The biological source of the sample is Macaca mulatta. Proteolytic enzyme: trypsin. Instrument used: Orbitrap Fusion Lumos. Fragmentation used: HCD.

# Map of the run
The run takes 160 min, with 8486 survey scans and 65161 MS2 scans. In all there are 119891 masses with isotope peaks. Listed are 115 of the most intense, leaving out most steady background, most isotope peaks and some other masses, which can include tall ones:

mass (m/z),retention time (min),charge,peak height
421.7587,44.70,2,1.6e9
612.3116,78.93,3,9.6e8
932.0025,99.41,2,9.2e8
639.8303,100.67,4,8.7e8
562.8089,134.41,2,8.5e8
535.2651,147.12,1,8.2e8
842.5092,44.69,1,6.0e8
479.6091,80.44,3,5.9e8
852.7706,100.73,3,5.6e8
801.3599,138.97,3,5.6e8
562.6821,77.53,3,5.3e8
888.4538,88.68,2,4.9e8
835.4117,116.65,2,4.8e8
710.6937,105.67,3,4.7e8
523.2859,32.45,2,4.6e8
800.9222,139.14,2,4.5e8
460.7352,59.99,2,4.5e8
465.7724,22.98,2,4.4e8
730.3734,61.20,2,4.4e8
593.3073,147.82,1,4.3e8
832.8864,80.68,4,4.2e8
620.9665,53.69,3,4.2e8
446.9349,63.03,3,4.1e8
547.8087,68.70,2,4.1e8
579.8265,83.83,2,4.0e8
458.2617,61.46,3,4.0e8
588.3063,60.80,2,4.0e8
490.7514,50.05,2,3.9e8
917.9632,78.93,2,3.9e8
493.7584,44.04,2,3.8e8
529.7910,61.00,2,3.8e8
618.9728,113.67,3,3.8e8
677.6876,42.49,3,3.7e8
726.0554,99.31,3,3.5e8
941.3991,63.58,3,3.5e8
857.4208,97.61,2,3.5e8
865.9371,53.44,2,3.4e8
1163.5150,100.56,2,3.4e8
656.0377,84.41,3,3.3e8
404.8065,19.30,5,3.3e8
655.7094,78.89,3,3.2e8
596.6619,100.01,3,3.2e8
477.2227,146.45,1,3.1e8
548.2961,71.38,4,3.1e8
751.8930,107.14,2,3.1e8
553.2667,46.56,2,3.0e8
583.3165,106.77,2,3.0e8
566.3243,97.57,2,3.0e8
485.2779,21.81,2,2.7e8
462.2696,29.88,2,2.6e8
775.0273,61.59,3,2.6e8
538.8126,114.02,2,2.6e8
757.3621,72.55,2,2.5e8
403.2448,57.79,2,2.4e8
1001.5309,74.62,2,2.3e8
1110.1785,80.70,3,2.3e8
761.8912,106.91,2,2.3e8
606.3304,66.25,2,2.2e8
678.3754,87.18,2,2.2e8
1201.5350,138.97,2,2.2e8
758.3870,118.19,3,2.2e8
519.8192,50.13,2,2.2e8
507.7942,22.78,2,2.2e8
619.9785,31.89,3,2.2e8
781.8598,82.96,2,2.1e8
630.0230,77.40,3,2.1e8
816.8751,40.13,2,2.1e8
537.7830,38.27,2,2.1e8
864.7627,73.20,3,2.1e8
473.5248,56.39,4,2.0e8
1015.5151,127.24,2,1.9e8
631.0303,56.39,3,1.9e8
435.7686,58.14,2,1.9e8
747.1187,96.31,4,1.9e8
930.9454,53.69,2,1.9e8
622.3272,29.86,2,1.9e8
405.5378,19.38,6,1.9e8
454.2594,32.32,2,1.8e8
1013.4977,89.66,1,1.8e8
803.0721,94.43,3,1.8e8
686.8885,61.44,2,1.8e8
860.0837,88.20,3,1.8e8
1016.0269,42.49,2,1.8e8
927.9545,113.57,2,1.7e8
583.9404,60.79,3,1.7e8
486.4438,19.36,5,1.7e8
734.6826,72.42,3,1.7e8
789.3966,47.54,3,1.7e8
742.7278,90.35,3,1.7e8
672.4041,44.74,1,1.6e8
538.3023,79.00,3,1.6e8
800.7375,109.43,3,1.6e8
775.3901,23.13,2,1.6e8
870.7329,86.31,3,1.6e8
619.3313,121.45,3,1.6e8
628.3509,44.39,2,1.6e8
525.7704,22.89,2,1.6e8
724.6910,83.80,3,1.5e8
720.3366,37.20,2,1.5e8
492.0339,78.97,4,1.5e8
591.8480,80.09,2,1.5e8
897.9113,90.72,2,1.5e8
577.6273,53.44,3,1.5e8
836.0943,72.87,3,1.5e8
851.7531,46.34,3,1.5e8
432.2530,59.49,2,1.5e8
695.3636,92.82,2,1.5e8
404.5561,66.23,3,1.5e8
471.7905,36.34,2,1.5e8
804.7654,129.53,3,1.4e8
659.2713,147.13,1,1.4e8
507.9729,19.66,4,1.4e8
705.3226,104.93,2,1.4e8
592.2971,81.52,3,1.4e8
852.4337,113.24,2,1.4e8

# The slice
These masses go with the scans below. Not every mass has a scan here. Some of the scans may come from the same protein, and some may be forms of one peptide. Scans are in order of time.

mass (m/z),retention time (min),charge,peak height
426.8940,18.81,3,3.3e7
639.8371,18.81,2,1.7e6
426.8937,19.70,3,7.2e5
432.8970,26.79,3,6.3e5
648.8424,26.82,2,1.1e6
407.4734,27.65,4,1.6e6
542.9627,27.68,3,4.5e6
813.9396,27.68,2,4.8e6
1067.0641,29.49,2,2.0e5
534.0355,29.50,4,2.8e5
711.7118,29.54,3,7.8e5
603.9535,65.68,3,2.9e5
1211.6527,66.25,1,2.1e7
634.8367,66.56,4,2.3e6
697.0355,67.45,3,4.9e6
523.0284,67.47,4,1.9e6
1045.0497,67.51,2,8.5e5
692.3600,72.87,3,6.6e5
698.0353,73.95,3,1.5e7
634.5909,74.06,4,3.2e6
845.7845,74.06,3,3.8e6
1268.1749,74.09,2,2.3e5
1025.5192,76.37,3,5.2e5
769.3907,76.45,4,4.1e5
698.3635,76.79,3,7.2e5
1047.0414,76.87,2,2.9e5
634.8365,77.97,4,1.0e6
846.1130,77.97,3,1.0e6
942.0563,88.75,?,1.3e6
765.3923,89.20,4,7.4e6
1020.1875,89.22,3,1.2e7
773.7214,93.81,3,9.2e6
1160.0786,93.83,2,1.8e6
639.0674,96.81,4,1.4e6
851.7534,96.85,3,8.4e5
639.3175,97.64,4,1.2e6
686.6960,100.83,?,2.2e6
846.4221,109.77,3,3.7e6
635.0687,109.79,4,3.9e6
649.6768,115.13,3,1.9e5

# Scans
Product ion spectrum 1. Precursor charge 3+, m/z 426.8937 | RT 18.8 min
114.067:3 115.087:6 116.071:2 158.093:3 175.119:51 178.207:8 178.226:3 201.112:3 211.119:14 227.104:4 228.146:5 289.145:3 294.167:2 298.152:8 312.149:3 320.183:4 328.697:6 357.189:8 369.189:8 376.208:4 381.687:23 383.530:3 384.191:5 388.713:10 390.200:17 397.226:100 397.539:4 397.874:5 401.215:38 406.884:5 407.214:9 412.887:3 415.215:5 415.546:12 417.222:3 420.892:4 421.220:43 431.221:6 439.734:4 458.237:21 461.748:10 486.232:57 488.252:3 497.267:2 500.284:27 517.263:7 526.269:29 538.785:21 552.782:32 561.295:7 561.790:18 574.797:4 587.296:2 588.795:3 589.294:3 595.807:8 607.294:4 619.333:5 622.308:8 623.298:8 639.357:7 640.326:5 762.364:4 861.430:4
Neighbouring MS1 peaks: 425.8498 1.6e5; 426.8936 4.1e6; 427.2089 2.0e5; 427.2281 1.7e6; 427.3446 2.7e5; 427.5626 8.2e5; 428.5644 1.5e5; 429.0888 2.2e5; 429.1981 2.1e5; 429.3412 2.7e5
Likeliest peptide: AREEHRVPER
How sure: 99%
Source protein: Inter-alpha-trypsin inhibitor heavy chain H3 (ITIH3, F7GAT4)
Fragment matches:
397.226 → y6(2+)
486.232 → b4
175.119 → y1
421.220 → precursor-17(3+)
401.215 → y3
552.782 → b9(2+)
526.269 → y8(2+)
500.284 → y4
381.687 → b6-17(2+)
458.237 → a4
390.200 → b6(2+)
211.119 → b2-17
461.748 → y7(2+)
388.713 → y6-17(2+)
595.807 → y9-17(2+)
357.189 → b3
517.263 → y8-18(2+)
639.357 → y5-17
328.697 → y5(2+)
431.221 → b7-17(2+)
228.146 → b2
384.191 → y3-17
439.734 → b7(2+)
420.892 → precursor-18(3+)
861.430 → b7-17
762.364 → b6-17
320.183 → y5-17(2+)
227.104 → int(PE)
312.149 → b5(2+)
158.093 → y1-17
201.112 → y3(2+)
294.167 → int(HR)

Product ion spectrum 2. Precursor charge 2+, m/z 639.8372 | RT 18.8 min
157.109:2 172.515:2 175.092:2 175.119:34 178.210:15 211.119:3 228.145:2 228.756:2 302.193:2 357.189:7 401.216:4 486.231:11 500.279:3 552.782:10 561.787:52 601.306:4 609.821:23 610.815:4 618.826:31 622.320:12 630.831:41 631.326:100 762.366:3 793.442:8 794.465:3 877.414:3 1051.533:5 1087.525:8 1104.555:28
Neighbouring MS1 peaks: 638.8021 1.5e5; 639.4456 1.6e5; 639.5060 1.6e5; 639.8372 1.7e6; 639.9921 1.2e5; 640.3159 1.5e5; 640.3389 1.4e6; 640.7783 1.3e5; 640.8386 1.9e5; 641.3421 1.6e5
The same neutral mass as scan 1, in a different charge state and at about the same time. Recurring here: that scan's b2, b3, b4, b9(2+), y1, y3 and y4.
Likeliest peptide: AREEHRVPER
How sure: 99%
Source protein: Inter-alpha-trypsin inhibitor heavy chain H3 (ITIH3, F7GAT4)
Fragment matches:
631.326 → precursor-17(2+)
630.831 → precursor-18(2+)
175.119 → y1
1104.555 → b9
486.231 → b4
552.782 → b9(2+)
793.442 → y6
1087.525 → b9-17
357.189 → b3
1051.533 → y8
401.216 → y3
762.366 → b6-17
500.279 → y4
211.119 → b2-17
228.145 → b2
157.109 → y1-18

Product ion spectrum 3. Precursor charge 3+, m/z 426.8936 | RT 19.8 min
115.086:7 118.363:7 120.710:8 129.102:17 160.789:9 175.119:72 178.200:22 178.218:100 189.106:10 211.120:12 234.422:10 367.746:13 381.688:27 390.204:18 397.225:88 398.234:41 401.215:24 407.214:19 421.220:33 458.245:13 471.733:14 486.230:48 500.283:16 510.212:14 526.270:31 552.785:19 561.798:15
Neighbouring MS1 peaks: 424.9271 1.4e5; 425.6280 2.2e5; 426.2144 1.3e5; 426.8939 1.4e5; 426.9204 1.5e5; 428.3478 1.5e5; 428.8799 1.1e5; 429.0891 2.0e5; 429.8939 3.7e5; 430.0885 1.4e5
Same precursor as scan 1. Shared peaks include scan 1's b4, b6(2+), b9(2+), y1, y3, y4, y6(2+) and y8(2+).
Likeliest peptide: AREEHRVPER
How sure: 99%
Source protein: Inter-alpha-trypsin inhibitor heavy chain H3 (ITIH3, F7GAT4)
Fragment matches:
397.225 → y6(2+)
175.119 → y1
486.230 → b4
421.220 → precursor-17(3+)
526.270 → y8(2+)
381.688 → b6-17(2+)
401.215 → y3
552.785 → b9(2+)
390.204 → b6(2+)
500.283 → y4
211.120 → b2-17

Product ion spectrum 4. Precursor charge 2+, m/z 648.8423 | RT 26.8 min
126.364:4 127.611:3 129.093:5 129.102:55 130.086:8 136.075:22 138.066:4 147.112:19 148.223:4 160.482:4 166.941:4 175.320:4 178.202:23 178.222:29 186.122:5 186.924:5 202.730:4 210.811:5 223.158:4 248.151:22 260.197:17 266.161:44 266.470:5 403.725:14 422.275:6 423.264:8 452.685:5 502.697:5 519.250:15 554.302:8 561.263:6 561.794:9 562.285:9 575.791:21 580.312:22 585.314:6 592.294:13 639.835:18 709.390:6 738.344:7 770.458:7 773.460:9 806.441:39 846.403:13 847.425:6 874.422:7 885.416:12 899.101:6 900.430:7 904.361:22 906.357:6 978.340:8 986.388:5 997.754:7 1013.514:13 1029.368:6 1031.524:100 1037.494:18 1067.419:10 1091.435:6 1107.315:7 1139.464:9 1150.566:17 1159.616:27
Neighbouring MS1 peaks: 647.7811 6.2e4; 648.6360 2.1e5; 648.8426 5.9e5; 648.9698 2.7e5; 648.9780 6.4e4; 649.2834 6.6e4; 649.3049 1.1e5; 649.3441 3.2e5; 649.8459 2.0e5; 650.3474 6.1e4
Likeliest peptide: HKGKYEMYLK
How sure: 99%
Source protein: Inter-alpha-trypsin inhibitor heavy chain H3 (ITIH3, F7GAT4)
Fragment matches:
1031.524 → y8
129.102 → y1-18
266.161 → b2
1159.616 → y9
580.312 → y9(2+)
136.075 → imm. Y
248.151 → b2-18
575.791 → b9(2+)
147.112 → y1
1037.494 → b8
639.835 → precursor-18(2+)
260.197 → y2
1150.566 → b9
519.250 → b8(2+)
1013.514 → y8-18
846.403 → y6
423.264 → y3
130.086 → y1-17
554.302 → y4
874.422 → b7
186.122 → int(KG)
Another precursor seems to contribute: GSC(cam)ERDAQYAPGYDKVK (3+), giving y6 709.390, y7 806.441, b8 904.361, b9 1067.419

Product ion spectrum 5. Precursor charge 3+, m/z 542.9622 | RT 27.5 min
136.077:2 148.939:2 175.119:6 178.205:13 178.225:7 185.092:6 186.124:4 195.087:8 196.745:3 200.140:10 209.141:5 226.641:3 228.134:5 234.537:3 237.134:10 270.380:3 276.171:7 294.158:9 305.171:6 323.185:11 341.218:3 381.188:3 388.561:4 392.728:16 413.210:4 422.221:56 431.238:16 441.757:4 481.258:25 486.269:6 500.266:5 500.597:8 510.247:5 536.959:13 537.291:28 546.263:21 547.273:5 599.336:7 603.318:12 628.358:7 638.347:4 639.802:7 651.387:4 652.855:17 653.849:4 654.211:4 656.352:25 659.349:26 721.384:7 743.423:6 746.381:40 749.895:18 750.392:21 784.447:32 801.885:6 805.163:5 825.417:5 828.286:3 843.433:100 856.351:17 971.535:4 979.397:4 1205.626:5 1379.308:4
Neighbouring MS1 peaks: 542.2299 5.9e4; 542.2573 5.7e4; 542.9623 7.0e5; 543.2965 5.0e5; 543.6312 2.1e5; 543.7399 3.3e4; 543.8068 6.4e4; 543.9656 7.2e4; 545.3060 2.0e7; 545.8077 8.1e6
Likeliest peptide: KGHVSFKPSLDQQR
How sure: 99%
Source protein: Inter-alpha-trypsin inhibitor heavy chain H3 (ITIH3, F7GAT4)
Fragment matches:
843.433 → y7
422.221 → y7(2+)
746.381 → y6
784.447 → b7
537.291 → precursor-17(3+)
659.349 → y5
656.352 → b6
481.258 → y12(3+)
750.392 → y13(2+) iso1
546.263 → y4
749.895 → y13(2+)
652.855 → y11(2+)
392.728 → b7(2+)
431.238 → y3
536.959 → precursor-18(3+)
603.318 → y10(2+)
323.185 → b3
237.134 → int(HV)
294.158 → int(GHV)
195.087 → int(GH)
500.597 → y13(3+) iso1
276.171 → int(FK)
628.358 → a6
721.384 → y12(2+)
185.092 → int(PS)
305.171 → b3-18
175.119 → y1
486.269 → y8(2+)
825.417 → y7-18
1205.626 → y10
500.266 → y13(3+)
209.141 → int(HV-28)
638.347 → b6-18
971.535 → y8
186.124 → b2
653.849 → b12-18(2+)
381.188 → int(GHVS)

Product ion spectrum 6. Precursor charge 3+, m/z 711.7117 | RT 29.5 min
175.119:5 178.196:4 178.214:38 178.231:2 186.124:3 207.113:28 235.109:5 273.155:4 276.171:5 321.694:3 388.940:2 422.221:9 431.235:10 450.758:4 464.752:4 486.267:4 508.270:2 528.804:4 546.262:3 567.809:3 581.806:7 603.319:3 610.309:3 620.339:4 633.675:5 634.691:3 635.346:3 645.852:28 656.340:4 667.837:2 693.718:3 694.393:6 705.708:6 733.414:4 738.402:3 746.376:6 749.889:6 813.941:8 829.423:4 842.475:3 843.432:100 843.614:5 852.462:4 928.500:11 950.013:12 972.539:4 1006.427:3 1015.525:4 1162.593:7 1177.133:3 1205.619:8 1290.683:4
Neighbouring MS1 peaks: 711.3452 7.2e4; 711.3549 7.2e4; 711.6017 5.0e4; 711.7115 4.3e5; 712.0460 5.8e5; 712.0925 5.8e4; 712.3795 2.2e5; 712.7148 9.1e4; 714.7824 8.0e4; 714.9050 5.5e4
Against scan 5, the neutral mass is about 506.25 Da heavier. Shared peaks include scan 5's y4, y6, y7, y7(2+), y8(2+), y10, y10(2+) and y13(2+). Moved by the same mass, divided by the ion's charge: scan 5's b3 to 829.423 (b8 here), b6 to 1162.593 (b11 here), b7 to 1290.683 (b12 here), b7(2+) to 645.852 (b12(2+) here).
Likeliest peptide: SFSGKKGHVSFKPSLDQQR
How sure: 99%
Source protein: Inter-alpha-trypsin inhibitor heavy chain H3 (ITIH3, F7GAT4)
Fragment matches:
843.432 → y7
645.852 → b12(2+)
207.113 → a2
950.013 → y17(2+)
928.500 → b9
431.235 → y3
422.221 → y7(2+)
813.941 → y14(2+)
1205.619 → y10
1162.593 → b11
581.806 → b11(2+)
746.376 → y6
705.708 → precursor-18(3+)
749.889 → y13(2+)
633.675 → y17(3+)
276.171 → int(FK)
175.119 → y1
235.109 → b2
1290.683 → b12
486.267 → y8(2+)
273.155 → int(SGK)
464.752 → b9(2+)
1015.525 → b10
829.423 → b8
546.262 → y4
186.124 → int(GK)
603.319 → y10(2+)
635.346 → b6
508.270 → b10(2+)

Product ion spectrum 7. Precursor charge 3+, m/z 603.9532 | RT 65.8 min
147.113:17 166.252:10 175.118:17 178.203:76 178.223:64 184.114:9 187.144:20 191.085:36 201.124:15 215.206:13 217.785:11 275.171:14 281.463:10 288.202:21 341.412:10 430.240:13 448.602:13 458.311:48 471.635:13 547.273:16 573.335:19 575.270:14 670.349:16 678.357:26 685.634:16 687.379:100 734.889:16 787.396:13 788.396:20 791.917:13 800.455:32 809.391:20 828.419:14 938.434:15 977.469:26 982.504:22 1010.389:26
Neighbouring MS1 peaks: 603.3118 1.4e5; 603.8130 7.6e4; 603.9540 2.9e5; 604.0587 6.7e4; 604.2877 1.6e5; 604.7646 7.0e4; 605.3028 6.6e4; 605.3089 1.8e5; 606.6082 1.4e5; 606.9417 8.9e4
Likeliest peptide: SM(ox)EDKGMTNINDGLLR
How sure: 75%
Alternative assignments: SMEDKGM(ox)TNINDGLLR (15%)
Same sequence; the site is what is uncertain.
Source protein: Inter-alpha-trypsin inhibitor heavy chain H3 (ITIH3, F7GAT4)
Fragment matches for the first candidate:
687.379 → y6
458.311 → y4
800.455 → y7
1010.389 → b9
288.202 → y2
788.396 → y14(2+)
573.335 → y5
175.118 → y1
670.349 → y6-17

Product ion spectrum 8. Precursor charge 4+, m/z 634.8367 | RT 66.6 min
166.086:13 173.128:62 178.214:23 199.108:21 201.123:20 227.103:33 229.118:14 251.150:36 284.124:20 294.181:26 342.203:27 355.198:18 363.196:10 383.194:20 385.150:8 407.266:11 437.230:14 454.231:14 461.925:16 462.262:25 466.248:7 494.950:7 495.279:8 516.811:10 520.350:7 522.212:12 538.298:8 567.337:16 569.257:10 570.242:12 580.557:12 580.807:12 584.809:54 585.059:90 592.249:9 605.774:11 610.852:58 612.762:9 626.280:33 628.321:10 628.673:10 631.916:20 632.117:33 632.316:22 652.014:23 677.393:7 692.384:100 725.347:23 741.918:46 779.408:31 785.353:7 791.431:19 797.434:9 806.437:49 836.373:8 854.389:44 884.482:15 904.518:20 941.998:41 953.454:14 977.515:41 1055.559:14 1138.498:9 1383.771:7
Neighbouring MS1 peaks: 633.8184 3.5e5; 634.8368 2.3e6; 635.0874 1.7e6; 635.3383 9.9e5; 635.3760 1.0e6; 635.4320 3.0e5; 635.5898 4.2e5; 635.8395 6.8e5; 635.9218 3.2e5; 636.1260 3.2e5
Likeliest peptide: SLPEGVAN(deam)GVEVYSTKINSKVTSR
How sure: 99%
Source protein: Inter-alpha-trypsin inhibitor heavy chain H3 (ITIH3, F7GAT4)
Fragment matches:
692.384 → y12(2+)
585.059 → y22(4+) iso1
173.128 → a2
610.852 → y11(2+)
584.809 → y22(4+)
806.437 → y14(2+)
741.918 → y13(2+)
941.998 → y17(2+)
977.515 → y18(2+)
227.103 → int(PE)
779.408 → y22(3+)
462.262 → y4
652.014 → y18(3+)
199.108 → int(PE-28)
284.124 → int(PEG)
904.518 → y8
383.194 → int(PEGV)
201.123 → b2
791.431 → y7
461.925 → y12(3+)
567.337 → y10(2+)
884.482 → y16(2+)
229.118 → int(VE)
454.231 → int(PEGVA)
1055.559 → y20(2+)
516.811 → y9(2+)
569.257 → int(PEGVAN(deam))
363.196 → y3
797.434 → y14-18(2+)
494.950 → y13(3+)
1383.771 → y12
677.393 → y6

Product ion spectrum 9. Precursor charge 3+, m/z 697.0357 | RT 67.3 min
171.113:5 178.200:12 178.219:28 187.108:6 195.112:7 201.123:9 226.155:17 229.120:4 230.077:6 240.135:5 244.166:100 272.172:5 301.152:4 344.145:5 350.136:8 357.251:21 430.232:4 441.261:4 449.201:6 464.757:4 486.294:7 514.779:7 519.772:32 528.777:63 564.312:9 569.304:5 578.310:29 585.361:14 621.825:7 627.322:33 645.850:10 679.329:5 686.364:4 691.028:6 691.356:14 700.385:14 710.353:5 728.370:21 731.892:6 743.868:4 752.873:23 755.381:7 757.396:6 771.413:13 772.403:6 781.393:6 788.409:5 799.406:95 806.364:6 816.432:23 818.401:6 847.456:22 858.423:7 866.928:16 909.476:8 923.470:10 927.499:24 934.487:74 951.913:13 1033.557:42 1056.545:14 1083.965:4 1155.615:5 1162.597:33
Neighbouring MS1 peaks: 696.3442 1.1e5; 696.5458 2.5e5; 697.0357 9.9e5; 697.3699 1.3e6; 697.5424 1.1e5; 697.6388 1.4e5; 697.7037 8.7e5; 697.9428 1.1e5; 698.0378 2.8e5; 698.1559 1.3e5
Likeliest peptide: AVNRADTAKEVSFDVELPK
How sure: 99%
Source protein: Inter-alpha-trypsin inhibitor heavy chain H3 (ITIH3, F7GAT4)
Fragment matches:
244.166 → y2
799.406 → b8
934.487 → y8
528.777 → b10(2+)
1033.557 → y9
627.322 → b6
1162.597 → y10
519.772 → b10-18(2+)
578.310 → b11(2+)
927.499 → b9
752.873 → b14(2+)
847.456 → y7
728.370 → b7
357.251 → y3
226.155 → y2-18
866.928 → b16(2+)
691.356 → precursor-17(3+)
700.385 → y6
1056.545 → b10
585.361 → y5
771.413 → a8
923.470 → b17(2+)
645.850 → y11(2+)
201.123 → int(EV-28)
350.136 → int(SFD)
858.423 → b16-17(2+)
621.825 → b12(2+)
486.294 → y4
691.028 → precursor-18(3+)
187.108 → int(VS)
781.393 → b8-18
731.892 → y13(2+)
449.201 → int(VSFD)
1155.615 → b11
344.145 → int(DVE)
171.113 → b2
710.353 → b7-18
569.304 → b11-18(2+)
229.120 → int(EV)
441.261 → b4
430.232 → int(TAKE)
743.868 → b14-18(2+)

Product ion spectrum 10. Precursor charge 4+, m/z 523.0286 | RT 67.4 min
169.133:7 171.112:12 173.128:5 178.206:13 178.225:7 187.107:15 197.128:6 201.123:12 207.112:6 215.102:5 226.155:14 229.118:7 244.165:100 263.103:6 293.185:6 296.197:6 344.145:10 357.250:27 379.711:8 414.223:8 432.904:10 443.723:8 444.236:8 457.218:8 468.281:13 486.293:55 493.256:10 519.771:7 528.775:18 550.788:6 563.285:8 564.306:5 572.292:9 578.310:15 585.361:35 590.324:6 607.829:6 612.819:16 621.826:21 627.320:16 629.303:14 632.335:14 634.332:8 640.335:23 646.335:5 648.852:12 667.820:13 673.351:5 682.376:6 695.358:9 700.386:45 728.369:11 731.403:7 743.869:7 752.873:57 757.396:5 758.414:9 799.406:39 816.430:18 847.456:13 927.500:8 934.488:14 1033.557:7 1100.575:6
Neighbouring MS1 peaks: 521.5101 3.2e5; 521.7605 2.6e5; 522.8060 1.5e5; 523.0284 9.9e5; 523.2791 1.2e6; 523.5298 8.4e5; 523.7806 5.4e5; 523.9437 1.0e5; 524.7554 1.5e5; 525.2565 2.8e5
The same neutral mass as scan 9, at another charge and at about the same time. The peaks in common include that scan's y2, y3, y4, y5, y6, y7, y8 and y9.
Likeliest peptide: AVNRADTAKEVSFDVELPK
How sure: 99%
Source protein: Inter-alpha-trypsin inhibitor heavy chain H3 (ITIH3, F7GAT4)
Fragment matches:
244.165 → y2
752.873 → b14(2+)
486.293 → y4
700.386 → y6
799.406 → b8
585.361 → y5
357.250 → y3
640.335 → y17(3+)
621.826 → b12(2+)
528.775 → b10(2+)
612.819 → b12-18(2+)
627.320 → b6
187.107 → int(VS)
578.310 → b11(2+)
934.488 → y8
226.155 → y2-18
847.456 → y7
468.281 → y4-18
171.112 → b2
201.123 → int(EV-28)
728.369 → b7
344.145 → int(DVE)
695.358 → b13(2+)
927.500 → b9
457.218 → int(NRAD)
519.771 → b10-18(2+)
229.118 → int(EV)
743.869 → b14-18(2+)
1033.557 → y9
293.185 → y5(2+)
263.103 → int(FD)
682.376 → y6-18
673.351 → y18(3+)
215.102 → int(DV)

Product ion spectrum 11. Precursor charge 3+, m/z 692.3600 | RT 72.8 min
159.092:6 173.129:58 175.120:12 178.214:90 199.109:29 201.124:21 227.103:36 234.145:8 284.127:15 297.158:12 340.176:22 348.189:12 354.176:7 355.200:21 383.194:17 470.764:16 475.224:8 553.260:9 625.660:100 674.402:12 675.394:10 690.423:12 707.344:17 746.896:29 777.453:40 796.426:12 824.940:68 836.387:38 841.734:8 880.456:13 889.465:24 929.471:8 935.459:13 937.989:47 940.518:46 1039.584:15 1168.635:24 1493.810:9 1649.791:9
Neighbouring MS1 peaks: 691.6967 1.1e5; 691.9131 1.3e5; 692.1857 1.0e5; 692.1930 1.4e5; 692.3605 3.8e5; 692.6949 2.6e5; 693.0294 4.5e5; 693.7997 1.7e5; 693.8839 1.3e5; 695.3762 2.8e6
Compared with scan 8, the neutral mass is about 461.26 Da lighter. Shared peaks include scan 8's b2. Shifted by that mass, divided by the ion's charge: scan 8's y18(2+) to 746.896 (y14(2+) here), y20(2+) to 824.940 (y16(2+) here), y22(3+) to 625.660 (y18(3+) here).
Likeliest peptide: SLPEGVAN(-nh3)GVEVYSTKINSK
How sure: 70%
Alternative assignments: anything else (30%)
Source protein: Inter-alpha-trypsin inhibitor heavy chain H3 (ITIH3, F7GAT4), if the peptide is right
Fragment matches:
625.660 → y18(3+)
824.940 → y16(2+)
173.129 → a2
937.989 → y18(2+)
940.518 → y8
777.453 → y7
227.103 → int(PE)
746.896 → y14(2+)
199.109 → int(PE-28)
1168.635 → y10
889.465 → y17(2+)
201.124 → b2
383.194 → int(PEGV)
470.764 → y8(2+)
1039.584 → y9
284.127 → int(PEG)
880.456 → y17-18(2+)
348.189 → y3
690.423 → y6
796.426 → y15(2+)
929.471 → y18-17(2+)
234.145 → y2

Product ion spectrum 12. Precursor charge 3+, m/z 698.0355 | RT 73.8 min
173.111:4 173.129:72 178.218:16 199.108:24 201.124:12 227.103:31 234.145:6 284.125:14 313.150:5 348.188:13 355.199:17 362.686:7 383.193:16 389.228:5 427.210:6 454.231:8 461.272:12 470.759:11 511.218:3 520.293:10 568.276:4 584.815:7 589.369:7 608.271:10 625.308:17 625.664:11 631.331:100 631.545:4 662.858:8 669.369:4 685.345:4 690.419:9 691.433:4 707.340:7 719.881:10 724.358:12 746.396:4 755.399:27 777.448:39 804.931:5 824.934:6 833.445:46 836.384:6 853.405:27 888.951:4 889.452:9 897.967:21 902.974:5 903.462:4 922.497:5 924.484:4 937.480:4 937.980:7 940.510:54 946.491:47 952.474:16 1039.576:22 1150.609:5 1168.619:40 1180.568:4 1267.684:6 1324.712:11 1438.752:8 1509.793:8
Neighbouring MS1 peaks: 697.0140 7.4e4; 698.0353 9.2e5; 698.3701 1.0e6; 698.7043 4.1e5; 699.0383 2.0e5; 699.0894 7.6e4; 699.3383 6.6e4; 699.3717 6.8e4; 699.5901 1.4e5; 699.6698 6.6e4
Compared with scan 8, the neutral mass is about 444.23 Da lighter. Recurring here: scan 8's b2. Shifted by that mass, divided by the ion's charge: that scan's y17(2+) to 719.881 (y13(2+) here), y18(2+) to 755.399 (y14(2+) here), y20(2+) to 833.445 (y16(2+) here), y22(3+) to 631.331 (y18(3+) here).
Likeliest peptide: SLPEGVANGVEVYSTKINSK
How sure: 99%
Source protein: Inter-alpha-trypsin inhibitor heavy chain H3 (ITIH3, F7GAT4)
Fragment matches:
631.331 → y18(3+)
173.129 → a2
940.510 → y8
946.491 → y18(2+)
833.445 → y16(2+)
1168.619 → y10
777.448 → y7
227.103 → int(PE)
755.399 → y14(2+)
199.108 → int(PE-28)
1039.576 → y9
897.967 → y17(2+)
383.193 → int(PEGV)
284.125 → int(PEG)
348.188 → y3
201.124 → b2
461.272 → y4
470.759 → y8(2+)
1324.712 → y12
719.881 → y13(2+)
520.293 → y9(2+)
889.452 → y17-17(2+)
690.419 → y6
1509.793 → y14
662.858 → y12(2+)
454.231 → int(PEGVA)
1438.752 → y13
584.815 → y10(2+)
589.369 → y5
937.980 → y18-17(2+)
234.145 → y2
824.934 → y16-17(2+)
1267.684 → y11
389.228 → y7(2+)
804.931 → y15(2+)
1150.609 → y10-18
922.497 → y8-18
568.276 → int(PEGVAN)
937.480 → y18-18(2+)
746.396 → y14-18(2+)
924.484 → b10

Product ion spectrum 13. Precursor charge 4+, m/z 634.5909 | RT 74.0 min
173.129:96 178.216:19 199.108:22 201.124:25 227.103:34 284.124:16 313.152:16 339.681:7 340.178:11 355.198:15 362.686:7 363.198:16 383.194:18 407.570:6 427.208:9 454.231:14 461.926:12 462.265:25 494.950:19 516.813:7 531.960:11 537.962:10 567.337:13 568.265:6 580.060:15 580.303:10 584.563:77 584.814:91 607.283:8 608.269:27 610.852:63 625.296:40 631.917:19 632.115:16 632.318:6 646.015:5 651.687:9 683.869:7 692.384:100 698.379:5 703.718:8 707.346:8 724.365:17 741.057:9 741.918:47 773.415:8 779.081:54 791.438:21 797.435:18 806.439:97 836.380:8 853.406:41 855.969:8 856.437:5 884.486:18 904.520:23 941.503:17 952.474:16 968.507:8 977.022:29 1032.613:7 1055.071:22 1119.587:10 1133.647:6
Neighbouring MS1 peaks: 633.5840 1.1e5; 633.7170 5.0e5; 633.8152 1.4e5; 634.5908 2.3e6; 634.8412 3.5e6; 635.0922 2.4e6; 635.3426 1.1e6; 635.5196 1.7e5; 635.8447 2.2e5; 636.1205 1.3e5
Against scan 8, this peptide measures about 0.98 Da lighter. Recurring here: that scan's y10(2+), y11(2+), y12(2+), y12(3+), y13(2+), y13(3+), y14(2+) and y16(2+). Shifted by that mass, divided by the ion's charge: that scan's y17(2+) to 941.503, y18(2+) to 977.022, y18(3+) to 651.687, y20(2+) to 1055.071, y22(3+) to 779.081.
Likeliest peptide: SLPEGVANGVEVYSTKINSKVTSR
How sure: 99%
Source protein: Inter-alpha-trypsin inhibitor heavy chain H3 (ITIH3, F7GAT4)
Fragment matches:
692.384 → y12(2+)
806.439 → y14(2+)
173.129 → a2
584.814 → y22(4+) iso1
584.563 → y22(4+)
610.852 → y11(2+)
779.081 → y22(3+)
741.918 → y13(2+)
227.103 → int(PE)
977.022 → y18(2+)
201.124 → b2
462.265 → y4
904.520 → y8
1055.071 → y20(2+)
199.108 → int(PE-28)
791.438 → y7
494.950 → y13(3+)
797.435 → y14-18(2+)
884.486 → y16(2+)
383.194 → int(PEGV)
941.503 → y17(2+)
363.198 → y3
284.124 → int(PEG)
454.231 → int(PEGVA)
567.337 → y10(2+)
461.926 → y12(3+)
1119.587 → y21(2+)
537.962 → y14(3+)
651.687 → y18(3+)
855.969 → y15(2+)
968.507 → y18-17(2+)
703.718 → y20(3+)
516.813 → y9(2+)
1032.613 → y9
683.869 → y12-17(2+)
407.570 → y11(3+)

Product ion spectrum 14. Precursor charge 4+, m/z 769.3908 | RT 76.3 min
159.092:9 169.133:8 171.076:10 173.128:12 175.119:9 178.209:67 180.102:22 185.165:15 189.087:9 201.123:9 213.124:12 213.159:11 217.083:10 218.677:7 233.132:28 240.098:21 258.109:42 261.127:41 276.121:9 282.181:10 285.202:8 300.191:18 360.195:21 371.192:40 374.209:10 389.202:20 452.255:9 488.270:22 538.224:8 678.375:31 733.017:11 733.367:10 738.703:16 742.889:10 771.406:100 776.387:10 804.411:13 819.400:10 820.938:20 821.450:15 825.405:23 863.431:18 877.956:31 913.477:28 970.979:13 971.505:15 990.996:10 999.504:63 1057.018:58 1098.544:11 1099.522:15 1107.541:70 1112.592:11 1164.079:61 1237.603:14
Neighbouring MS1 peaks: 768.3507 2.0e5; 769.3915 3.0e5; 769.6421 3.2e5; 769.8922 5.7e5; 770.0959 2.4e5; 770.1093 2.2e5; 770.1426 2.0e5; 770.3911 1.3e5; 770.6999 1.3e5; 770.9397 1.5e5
Likeliest peptide: STSIVIM(ox)LTDGDANVGESRPEKIQENVR
How sure: 99%
Source protein: Inter-alpha-trypsin inhibitor heavy chain H3 (ITIH3, F7GAT4)
Fragment matches:
771.406 → y13(2+)
1107.541 → y20(2+)
999.504 → y18(2+)
1164.079 → y21(2+)
1057.018 → y19(2+)
258.109 → b3-18
261.127 → int(IM(ox))
371.192 → b4-18
877.956 → y15(2+)
678.375 → y11(2+)
913.477 → y16(2+)
233.132 → int(IM(ox)-28)
825.405 → y22(3+)
488.270 → b5
360.195 → int(VIM(ox))
389.202 → b4
820.938 → y14(2+)
300.191 → int(SIV)
738.703 → y20(3+)
185.165 → int(IV-28)
1237.603 → y22(2+)
970.979 → y17(2+)
173.128 → int(SI-28)
1098.544 → y20-18(2+)
213.159 → int(IV)
1112.592 → y9
171.076 → b2-18
374.209 → int(IM(ox)L)
742.889 → y12(2+)
990.996 → y18-17(2+)
217.083 → int(TD)
282.181 → int(SIV-18)
776.387 → y21(3+)
175.119 → y1
189.087 → b2
276.121 → b3
201.123 → int(SI)

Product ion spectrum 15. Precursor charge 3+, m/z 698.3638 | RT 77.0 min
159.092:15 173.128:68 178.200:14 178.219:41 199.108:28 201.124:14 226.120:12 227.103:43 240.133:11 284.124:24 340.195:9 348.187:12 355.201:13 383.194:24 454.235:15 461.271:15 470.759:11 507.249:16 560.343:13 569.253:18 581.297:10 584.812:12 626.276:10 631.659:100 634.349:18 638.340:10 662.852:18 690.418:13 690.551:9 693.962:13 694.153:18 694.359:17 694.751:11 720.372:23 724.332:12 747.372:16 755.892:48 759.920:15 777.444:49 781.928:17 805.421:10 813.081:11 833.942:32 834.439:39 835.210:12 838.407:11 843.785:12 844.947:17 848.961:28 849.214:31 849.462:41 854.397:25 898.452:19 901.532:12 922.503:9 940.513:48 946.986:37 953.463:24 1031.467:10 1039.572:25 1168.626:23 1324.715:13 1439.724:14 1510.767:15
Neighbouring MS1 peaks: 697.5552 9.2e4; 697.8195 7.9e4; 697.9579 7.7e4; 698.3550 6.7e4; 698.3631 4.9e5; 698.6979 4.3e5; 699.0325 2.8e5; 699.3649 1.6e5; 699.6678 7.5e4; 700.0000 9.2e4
Against scan 12, the neutral mass is about 0.98 Da heavier. Shared peaks include scan 12's y7, y8, y8(2+), y9, y10, y10(2+), y12 and y12(2+). Moved by the same mass, divided by the ion's charge: that scan's y13 to 1439.724, y13(2+) to 720.372, y14 to 1510.767, y14(2+) to 755.892, y15(2+) to 805.421.
Likeliest peptide: SLPEGVAN(deam)GVEVYSTKINSK
How sure: 99%
Source protein: Inter-alpha-trypsin inhibitor heavy chain H3 (ITIH3, F7GAT4)
Fragment matches:
631.659 → y18(3+)
173.128 → a2
777.444 → y7
755.892 → y14(2+)
940.513 → y8
227.103 → int(PE)
834.439 → y16(2+) iso1
946.986 → y18(2+)
833.942 → y16(2+)
199.108 → int(PE-28)
1039.572 → y9
383.194 → int(PEGV)
284.124 → int(PEG)
720.372 → y13(2+)
1168.626 → y10
898.452 → y17(2+)
569.253 → int(PEGVAN(deam))
634.349 → y11(2+)
662.852 → y12(2+)
747.372 → y14-17(2+)
1510.767 → y14
461.271 → y4
201.124 → b2
1439.724 → y13
1324.715 → y12
690.418 → y6
348.187 → y3
584.812 → y10(2+)
470.759 → y8(2+)
805.421 → y15(2+)
922.503 → y8-18

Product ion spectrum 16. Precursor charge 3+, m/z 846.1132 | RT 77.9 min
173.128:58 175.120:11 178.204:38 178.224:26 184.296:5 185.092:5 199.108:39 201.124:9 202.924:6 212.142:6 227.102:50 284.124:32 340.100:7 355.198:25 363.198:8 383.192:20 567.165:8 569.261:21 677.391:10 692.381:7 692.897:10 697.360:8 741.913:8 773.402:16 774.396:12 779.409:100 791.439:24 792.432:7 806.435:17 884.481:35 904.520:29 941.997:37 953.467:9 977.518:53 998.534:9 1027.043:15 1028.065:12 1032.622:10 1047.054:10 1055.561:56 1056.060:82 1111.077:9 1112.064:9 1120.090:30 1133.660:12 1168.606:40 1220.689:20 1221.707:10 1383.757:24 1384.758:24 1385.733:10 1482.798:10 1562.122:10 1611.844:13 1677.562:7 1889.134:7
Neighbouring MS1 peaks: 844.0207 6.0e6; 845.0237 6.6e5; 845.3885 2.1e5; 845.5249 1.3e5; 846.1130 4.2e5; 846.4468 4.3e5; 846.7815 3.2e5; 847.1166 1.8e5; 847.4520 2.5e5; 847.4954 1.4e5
The same neutral mass as scan 8, at another charge, but 11 min later. The peaks in common include scan 8's y12(2+), y13(2+), y14(2+), y16(2+), y17(2+), y18(2+), y20(2+) and y22(3+).
Likeliest peptide: SLPEGVAN(deam)GVEVYSTKINSKVTSR
How sure: 99%
Source protein: Inter-alpha-trypsin inhibitor heavy chain H3 (ITIH3, F7GAT4)
Fragment matches:
779.409 → y22(3+)
1056.060 → y20(2+) iso1
173.128 → a2
1055.561 → y20(2+)
977.518 → y18(2+)
227.102 → int(PE)
1168.606 → y22(2+)
199.108 → int(PE-28)
941.997 → y17(2+)
884.481 → y16(2+)
284.124 → int(PEG)
1120.090 → y21(2+)
904.520 → y8
1384.758 → y12 iso1
1383.757 → y12
791.439 → y7
383.192 → int(PEGV)
1220.689 → y11
806.435 → y14(2+)
1027.043 → y19(2+)
1611.844 → y14
774.396 → y7-17
1133.660 → y10
175.120 → y1
1047.054 → y20-17(2+)
1482.798 → y13
677.391 → y6
1032.622 → y9
201.124 → b2
1111.077 → y21-18(2+)
741.913 → y13(2+)
363.198 → y3
692.381 → y12(2+)

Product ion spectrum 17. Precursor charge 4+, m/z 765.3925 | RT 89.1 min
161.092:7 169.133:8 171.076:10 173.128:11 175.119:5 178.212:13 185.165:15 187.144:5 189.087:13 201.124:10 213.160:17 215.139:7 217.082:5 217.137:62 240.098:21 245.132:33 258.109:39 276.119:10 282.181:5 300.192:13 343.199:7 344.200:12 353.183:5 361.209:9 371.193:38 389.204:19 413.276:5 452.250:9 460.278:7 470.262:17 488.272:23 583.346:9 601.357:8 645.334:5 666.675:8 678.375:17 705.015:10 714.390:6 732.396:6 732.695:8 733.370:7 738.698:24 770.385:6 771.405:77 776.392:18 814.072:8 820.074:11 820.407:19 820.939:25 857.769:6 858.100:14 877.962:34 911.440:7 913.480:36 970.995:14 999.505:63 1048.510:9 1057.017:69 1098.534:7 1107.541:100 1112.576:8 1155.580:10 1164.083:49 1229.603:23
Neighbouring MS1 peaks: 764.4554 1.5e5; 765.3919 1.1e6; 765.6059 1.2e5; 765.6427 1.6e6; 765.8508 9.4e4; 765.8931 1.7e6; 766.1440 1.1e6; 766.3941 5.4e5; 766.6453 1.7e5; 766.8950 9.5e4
Against scan 14, this peptide measures about 15.99 Da lighter. Shared peaks include scan 14's y16(2+), y17(2+), y18(2+), y19(2+), y20(2+), y20(3+), y21(2+) and y21(3+). Moved by the same mass, divided by the ion's charge: scan 14's y22(2+) to 1229.603, y22(3+) to 820.074.
Likeliest peptide: STSIVIMLTDGDANVGESRPEKIQENVR
How sure: 99%
Source protein: Inter-alpha-trypsin inhibitor heavy chain H3 (ITIH3, F7GAT4)
Fragment matches:
1107.541 → y20(2+)
771.405 → y13(2+)
1057.017 → y19(2+)
999.505 → y18(2+)
217.137 → int(IM-28)
1164.083 → y21(2+)
258.109 → b3-18
371.193 → b4-18
913.480 → y16(2+)
877.962 → y15(2+)
245.132 → int(IM)
820.939 → y14(2+)
738.698 → y20(3+)
488.272 → b5
1229.603 → y22(2+)
389.204 → b4
820.407 → y22(3+) iso1
776.392 → y21(3+)
470.262 → b5-18
678.375 → y11(2+)
213.160 → int(IV)
185.165 → int(IV-28)
970.995 → y17(2+)
858.100 → y23(3+) iso1
300.192 → int(SIV)
189.087 → b2
344.200 → int(VIM)
820.074 → y22(3+)
173.128 → int(SI-28)
201.124 → int(SI)
705.015 → y19(3+)
276.119 → b3
171.076 → b2-18
1155.580 → y21-17(2+)
1048.510 → y19-17(2+)
361.209 → a4
583.346 → b6-18
601.357 → b6
666.675 → y18(3+)
1098.534 → y20-18(2+)
460.278 → a5
215.139 → int(LT)
161.092 → a2
857.769 → y23(3+)
714.390 → b7-18
732.396 → b7
413.276 → int(SIVI)
175.119 → y1
217.082 → int(TD)
187.144 → int(LT-28)
645.334 → y5
282.181 → int(SIV-18)

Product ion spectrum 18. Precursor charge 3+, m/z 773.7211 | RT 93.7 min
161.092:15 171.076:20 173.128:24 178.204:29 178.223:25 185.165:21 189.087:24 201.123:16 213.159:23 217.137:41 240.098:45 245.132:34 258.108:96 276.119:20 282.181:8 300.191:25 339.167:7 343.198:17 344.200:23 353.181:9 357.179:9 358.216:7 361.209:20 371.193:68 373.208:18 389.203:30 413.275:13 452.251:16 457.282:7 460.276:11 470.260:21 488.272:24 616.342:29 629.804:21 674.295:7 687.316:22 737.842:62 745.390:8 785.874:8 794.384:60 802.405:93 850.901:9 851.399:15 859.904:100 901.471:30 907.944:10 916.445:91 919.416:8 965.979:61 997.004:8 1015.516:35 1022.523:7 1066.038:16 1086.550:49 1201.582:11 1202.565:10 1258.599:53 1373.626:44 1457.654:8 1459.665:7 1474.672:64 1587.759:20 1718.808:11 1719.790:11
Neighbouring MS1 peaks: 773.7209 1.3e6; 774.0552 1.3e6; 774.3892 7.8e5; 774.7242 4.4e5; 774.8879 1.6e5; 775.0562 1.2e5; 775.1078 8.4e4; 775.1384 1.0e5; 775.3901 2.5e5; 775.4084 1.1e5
Against scan 17, this peptide measures about 739.40 Da lighter. Shared peaks include scan 17's b2, b3, b4 and b5. Shifted by that mass, divided by the ion's charge: scan 17's y18(2+) to 629.804 (y12(2+) here), y19(2+) to 687.316 (y13(2+) here), y20(2+) to 737.842 (y14(2+) here), y21(2+) to 794.384 (y15(2+) here), y22(2+) to 859.904 (y16(2+) here).
Likeliest peptide: STSIVIMLTDGDANVGESRPEK
How sure: 99%
Source protein: Inter-alpha-trypsin inhibitor heavy chain H3 (ITIH3, F7GAT4)
Fragment matches:
859.904 → y16(2+)
258.108 → b3-18
802.405 → y7
916.445 → y17(2+)
371.193 → b4-18
1474.672 → y14
737.842 → y14(2+)
965.979 → y18(2+)
794.384 → y15(2+)
1258.599 → y12
1086.550 → y10
1373.626 → y13
217.137 → int(IM-28)
1015.516 → y9
245.132 → int(IM)
901.471 → y8
389.203 → b4
616.342 → y5
300.191 → int(SIV)
173.128 → int(SI-28)
488.272 → b5
189.087 → b2
344.200 → int(VIM)
213.159 → int(IV)
687.316 → y13(2+)
629.804 → y12(2+)
470.260 → b5-18
185.165 → int(IV-28)
1587.759 → y15
276.119 → b3
361.209 → a4
171.076 → b2-18
373.208 → y3
1066.038 → y20(2+)
201.123 → int(SI)
161.092 → a2
851.399 → y16-17(2+)
413.275 → int(SIVI)
1718.808 → y16
460.276 → a5
1201.582 → y11
850.901 → y16-18(2+)
1457.654 → y14-17
282.181 → int(SIV-18)
745.390 → y6
785.874 → y15-17(2+)
358.216 → int(IML)
457.282 → int(IVIM)

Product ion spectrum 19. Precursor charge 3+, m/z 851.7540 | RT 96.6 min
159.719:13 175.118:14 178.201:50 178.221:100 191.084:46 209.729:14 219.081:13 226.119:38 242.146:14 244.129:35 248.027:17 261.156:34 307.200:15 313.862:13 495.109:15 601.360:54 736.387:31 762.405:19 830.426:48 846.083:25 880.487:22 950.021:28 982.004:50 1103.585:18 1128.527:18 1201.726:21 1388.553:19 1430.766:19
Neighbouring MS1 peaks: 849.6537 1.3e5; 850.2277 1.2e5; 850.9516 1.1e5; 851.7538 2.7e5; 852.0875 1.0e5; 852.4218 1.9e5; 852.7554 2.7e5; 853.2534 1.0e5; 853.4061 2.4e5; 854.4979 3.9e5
Likeliest peptide: SMEDKGM(ox)TNINDGLLRGISMLNK
How sure: 90%
Source protein: Inter-alpha-trypsin inhibitor heavy chain H3 (ITIH3, F7GAT4)
Fragment matches:
601.360 → y11(2+)
982.004 → y18(2+)
830.426 → precursor-64(3+)
191.084 → a2
244.129 → y2-17
261.156 → y2
846.083 → precursor-17(3+)
1201.726 → y11
762.405 → y7
1430.766 → y13
1103.585 → y20(2+)
219.081 → b2

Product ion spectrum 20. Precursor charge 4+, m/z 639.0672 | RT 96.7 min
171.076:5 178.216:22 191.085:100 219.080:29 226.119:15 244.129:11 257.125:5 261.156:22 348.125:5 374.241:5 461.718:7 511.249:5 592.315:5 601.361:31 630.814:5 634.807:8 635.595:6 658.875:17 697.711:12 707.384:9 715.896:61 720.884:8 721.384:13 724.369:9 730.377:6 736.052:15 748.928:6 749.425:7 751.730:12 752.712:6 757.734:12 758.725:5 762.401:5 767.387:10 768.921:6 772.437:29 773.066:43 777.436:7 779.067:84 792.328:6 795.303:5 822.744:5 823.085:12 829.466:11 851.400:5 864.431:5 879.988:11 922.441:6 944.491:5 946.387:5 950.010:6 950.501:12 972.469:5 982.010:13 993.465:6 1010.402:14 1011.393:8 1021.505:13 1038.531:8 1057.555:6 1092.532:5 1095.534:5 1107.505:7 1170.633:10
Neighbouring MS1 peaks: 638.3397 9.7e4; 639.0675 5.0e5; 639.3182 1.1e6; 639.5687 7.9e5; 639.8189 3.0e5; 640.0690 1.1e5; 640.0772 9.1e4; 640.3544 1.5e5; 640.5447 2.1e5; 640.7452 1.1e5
Same neutral mass as scan 19, in a different charge state and at about the same time. Recurring here: that scan's b2, y2, y11(2+) and y18(2+).
Likeliest peptide: SMEDKGM(ox)TNINDGLLRGISMLNK
How sure: 99%
Source protein: Inter-alpha-trypsin inhibitor heavy chain H3 (ITIH3, F7GAT4)
Fragment matches:
191.085 → a2
779.067 → y21(3+)
715.896 → y13(2+)
601.361 → y11(2+)
772.437 → y14(2+)
219.080 → b2
261.156 → y2
658.875 → y12(2+)
736.052 → y20(3+)
1010.402 → b9
982.010 → y18(2+)
823.085 → y22(3+) iso1
697.711 → y19(3+)
879.988 → y16(2+)
829.466 → y15(2+)
244.129 → y2-17
707.384 → y13-17(2+)
634.807 → precursor-17(4+)
950.010 → y18-64(2+)
592.315 → y5
374.241 → y3
822.744 → y22(3+)
972.469 → b18-18(2+)
348.125 → b3
944.491 → y17-18(2+)
795.303 → b7

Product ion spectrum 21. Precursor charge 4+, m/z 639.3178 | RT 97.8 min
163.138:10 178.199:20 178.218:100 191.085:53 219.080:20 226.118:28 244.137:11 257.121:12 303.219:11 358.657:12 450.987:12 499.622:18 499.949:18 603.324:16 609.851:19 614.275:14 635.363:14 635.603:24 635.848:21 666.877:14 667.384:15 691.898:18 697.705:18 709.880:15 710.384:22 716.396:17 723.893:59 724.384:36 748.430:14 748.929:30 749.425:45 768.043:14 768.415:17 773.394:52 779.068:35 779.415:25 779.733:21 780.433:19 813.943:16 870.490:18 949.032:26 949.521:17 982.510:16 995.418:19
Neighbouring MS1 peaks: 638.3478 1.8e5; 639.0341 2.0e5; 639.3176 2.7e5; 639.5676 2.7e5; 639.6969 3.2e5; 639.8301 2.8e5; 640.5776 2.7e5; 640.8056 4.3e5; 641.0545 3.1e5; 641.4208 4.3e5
Likeliest peptide: SMEDKGMTNINDGLLRGISM(ox)LNK picked at isotope +1
How sure: 60%
Alternative assignments: anything else (40%)
Source protein: Inter-alpha-trypsin inhibitor heavy chain H3 (ITIH3, F7GAT4), if the peptide is right
Fragment matches:
723.893 → y13(2+)
191.085 → a2
749.425 → y14-64(2+) iso2
779.068 → y21(3+)
748.929 → y14-64(2+) iso1
219.080 → b2
780.433 → y14(2+)
697.705 → y19(3+)
691.898 → y13-64(2+)
667.384 → y12(2+) iso1
748.430 → y14-64(2+)
666.877 → y12(2+)

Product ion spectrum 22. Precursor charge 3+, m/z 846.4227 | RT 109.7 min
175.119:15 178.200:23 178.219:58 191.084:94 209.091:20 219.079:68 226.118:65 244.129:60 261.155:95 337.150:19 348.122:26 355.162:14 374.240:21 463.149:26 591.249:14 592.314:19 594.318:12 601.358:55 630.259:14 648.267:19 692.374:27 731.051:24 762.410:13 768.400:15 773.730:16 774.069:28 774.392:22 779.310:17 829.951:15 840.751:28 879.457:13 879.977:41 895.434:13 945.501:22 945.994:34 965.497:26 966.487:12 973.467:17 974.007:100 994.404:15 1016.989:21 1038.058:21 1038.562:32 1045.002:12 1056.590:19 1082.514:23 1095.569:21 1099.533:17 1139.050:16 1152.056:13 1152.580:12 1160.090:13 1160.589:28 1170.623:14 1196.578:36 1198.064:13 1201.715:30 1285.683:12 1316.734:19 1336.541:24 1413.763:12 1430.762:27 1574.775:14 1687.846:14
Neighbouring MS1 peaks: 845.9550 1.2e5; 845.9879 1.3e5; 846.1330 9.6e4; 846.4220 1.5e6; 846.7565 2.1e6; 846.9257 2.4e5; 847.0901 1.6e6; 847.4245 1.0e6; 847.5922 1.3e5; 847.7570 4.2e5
Against scan 20, the neutral mass is about 15.99 Da lighter. Recurring here: scan 20's b2, b3, y2, y3, y5, y11(2+) and y16(2+). Shifted by that mass, divided by the ion's charge: that scan's b7 to 779.310, b9 to 994.404, y18(2+) to 974.007, y21(3+) to 773.730.
Likeliest peptide: SMEDKGMTNINDGLLRGISMLNK
How sure: 99%
Source protein: Inter-alpha-trypsin inhibitor heavy chain H3 (ITIH3, F7GAT4)
Fragment matches:
974.007 → y18(2+)
261.155 → y2
191.084 → a2
219.079 → b2
244.129 → y2-17
601.358 → y11(2+)
879.977 → y16(2+)
1038.562 → y19(2+) iso1
1201.715 → y11
1160.589 → y21(2+) iso1
840.751 → precursor-17(3+)
774.069 → y21(3+) iso1
1430.762 → y13
348.122 → b3
463.149 → b4
965.497 → y18-17(2+)
1336.541 → b12
1082.514 → b20(2+)
945.501 → y17(2+)
374.240 → y3
1038.058 → y19(2+)
1095.569 → y20(2+)
1016.989 → b19(2+)
648.267 → b6
592.314 → y5
1316.734 → y12
973.467 → b18(2+)
779.310 → b7
773.730 → y21(3+)
1139.050 → b21(2+)
994.404 → b9
630.259 → b6-18
591.249 → b5
762.410 → y7
1160.090 → y21(2+)
1413.763 → y13-17

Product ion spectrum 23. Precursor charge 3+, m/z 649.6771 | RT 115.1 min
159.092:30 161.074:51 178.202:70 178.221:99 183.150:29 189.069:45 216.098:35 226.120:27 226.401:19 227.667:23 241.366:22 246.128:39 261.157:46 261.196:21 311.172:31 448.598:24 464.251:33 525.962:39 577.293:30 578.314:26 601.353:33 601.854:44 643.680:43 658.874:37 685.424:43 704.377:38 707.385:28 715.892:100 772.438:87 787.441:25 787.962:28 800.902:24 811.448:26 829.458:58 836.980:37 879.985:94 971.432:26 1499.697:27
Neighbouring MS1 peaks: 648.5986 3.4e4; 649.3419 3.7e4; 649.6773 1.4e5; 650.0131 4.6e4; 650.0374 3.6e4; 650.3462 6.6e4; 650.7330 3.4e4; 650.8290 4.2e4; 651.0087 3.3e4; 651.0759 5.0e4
Compared with scan 22, this peptide measures about 590.24 Da lighter. Recurring here: scan 22's y2, y11(2+) and y16(2+). Shifted by that mass: that scan's b7 to 189.069 (b2 here).
Likeliest peptide: GMTNINDGLLRGISMLNK
How sure: 90%
Source protein: Inter-alpha-trypsin inhibitor heavy chain H3 (ITIH3, F7GAT4)
Fragment matches:
715.892 → y13(2+)
879.985 → y16(2+)
772.438 → y14(2+)
829.458 → y15(2+)
161.074 → a2
261.157 → y2
189.069 → b2
601.854 → y11(2+) iso1
643.680 → precursor-18(3+)
658.874 → y12(2+)
216.098 → int(TN)
601.353 → y11(2+)
707.385 → y13-17(2+)

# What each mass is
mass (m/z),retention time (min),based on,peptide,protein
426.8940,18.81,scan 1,AREEHRVPER,ITIH3
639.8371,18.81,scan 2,AREEHRVPER,ITIH3
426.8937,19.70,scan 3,AREEHRVPER,ITIH3
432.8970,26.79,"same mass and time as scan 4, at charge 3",HKGKYEMYLK,ITIH3
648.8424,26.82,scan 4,HKGKYEMYLK,ITIH3
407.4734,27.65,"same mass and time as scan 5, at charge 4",KGHVSFKPSLDQQR,ITIH3
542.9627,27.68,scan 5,KGHVSFKPSLDQQR,ITIH3
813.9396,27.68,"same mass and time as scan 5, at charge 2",KGHVSFKPSLDQQR,ITIH3
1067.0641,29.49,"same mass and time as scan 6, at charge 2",SFSGKKGHVSFKPSLDQQR,ITIH3
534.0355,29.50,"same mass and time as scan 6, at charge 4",SFSGKKGHVSFKPSLDQQR,ITIH3
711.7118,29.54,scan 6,SFSGKKGHVSFKPSLDQQR,ITIH3
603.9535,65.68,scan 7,SM(ox)EDKGMTNINDGLLR (site uncertain),ITIH3
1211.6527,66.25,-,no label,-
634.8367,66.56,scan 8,SLPEGVAN(deam)GVEVYSTKINSKVTSR,ITIH3
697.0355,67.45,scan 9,AVNRADTAKEVSFDVELPK,ITIH3
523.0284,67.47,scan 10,AVNRADTAKEVSFDVELPK,ITIH3
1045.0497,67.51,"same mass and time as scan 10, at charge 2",AVNRADTAKEVSFDVELPK,ITIH3
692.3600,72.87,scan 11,SLPEGVAN(-nh3)GVEVYSTKINSK (uncertain),"ITIH3, if the peptide is right"
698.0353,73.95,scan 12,SLPEGVANGVEVYSTKINSK,ITIH3
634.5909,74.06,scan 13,SLPEGVANGVEVYSTKINSKVTSR,ITIH3
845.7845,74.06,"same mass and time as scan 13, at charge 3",SLPEGVANGVEVYSTKINSKVTSR,ITIH3
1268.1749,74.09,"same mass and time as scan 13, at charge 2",SLPEGVANGVEVYSTKINSKVTSR,ITIH3
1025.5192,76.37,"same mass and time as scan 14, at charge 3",STSIVIM(ox)LTDGDANVGESRPEKIQENVR,ITIH3
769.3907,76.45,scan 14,STSIVIM(ox)LTDGDANVGESRPEKIQENVR,ITIH3
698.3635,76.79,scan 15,SLPEGVAN(deam)GVEVYSTKINSK,ITIH3
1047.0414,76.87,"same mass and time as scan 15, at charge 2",SLPEGVAN(deam)GVEVYSTKINSK,ITIH3
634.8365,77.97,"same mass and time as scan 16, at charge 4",SLPEGVAN(deam)GVEVYSTKINSKVTSR,ITIH3
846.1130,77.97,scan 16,SLPEGVAN(deam)GVEVYSTKINSKVTSR,ITIH3
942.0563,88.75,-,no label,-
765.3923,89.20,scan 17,STSIVIMLTDGDANVGESRPEKIQENVR,ITIH3
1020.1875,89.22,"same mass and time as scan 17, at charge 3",STSIVIMLTDGDANVGESRPEKIQENVR,ITIH3
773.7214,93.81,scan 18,STSIVIMLTDGDANVGESRPEK,ITIH3
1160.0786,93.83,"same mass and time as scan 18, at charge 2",STSIVIMLTDGDANVGESRPEK,ITIH3
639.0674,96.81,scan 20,SMEDKGM(ox)TNINDGLLRGISMLNK,ITIH3
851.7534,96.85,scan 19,SMEDKGM(ox)TNINDGLLRGISMLNK,ITIH3
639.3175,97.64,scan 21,SMEDKGMTNINDGLLRGISM(ox)LNK picked at isotope +1 (uncertain),"ITIH3, if the peptide is right"
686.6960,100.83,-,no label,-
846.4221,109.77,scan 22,SMEDKGMTNINDGLLRGISMLNK,ITIH3
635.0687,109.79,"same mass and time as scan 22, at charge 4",SMEDKGMTNINDGLLRGISMLNK,ITIH3
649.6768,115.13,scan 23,GMTNINDGLLRGISMLNK,ITIH3

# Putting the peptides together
- Scans 1, 2, 3, 4, 5, 6, 7, 8, 9, 10, 12, 13, 14, 15, 16, 17, 18, 19, 20, 22 and 23: 12 peptides of Inter-alpha-trypsin inhibitor heavy chain H3 (ITIH3, F7GAT4). These scans cover residues 34-57, 67-85, 163-172, 216-234 and 353-413 of its 891 residues. Scans 11 and 21 may belong here too.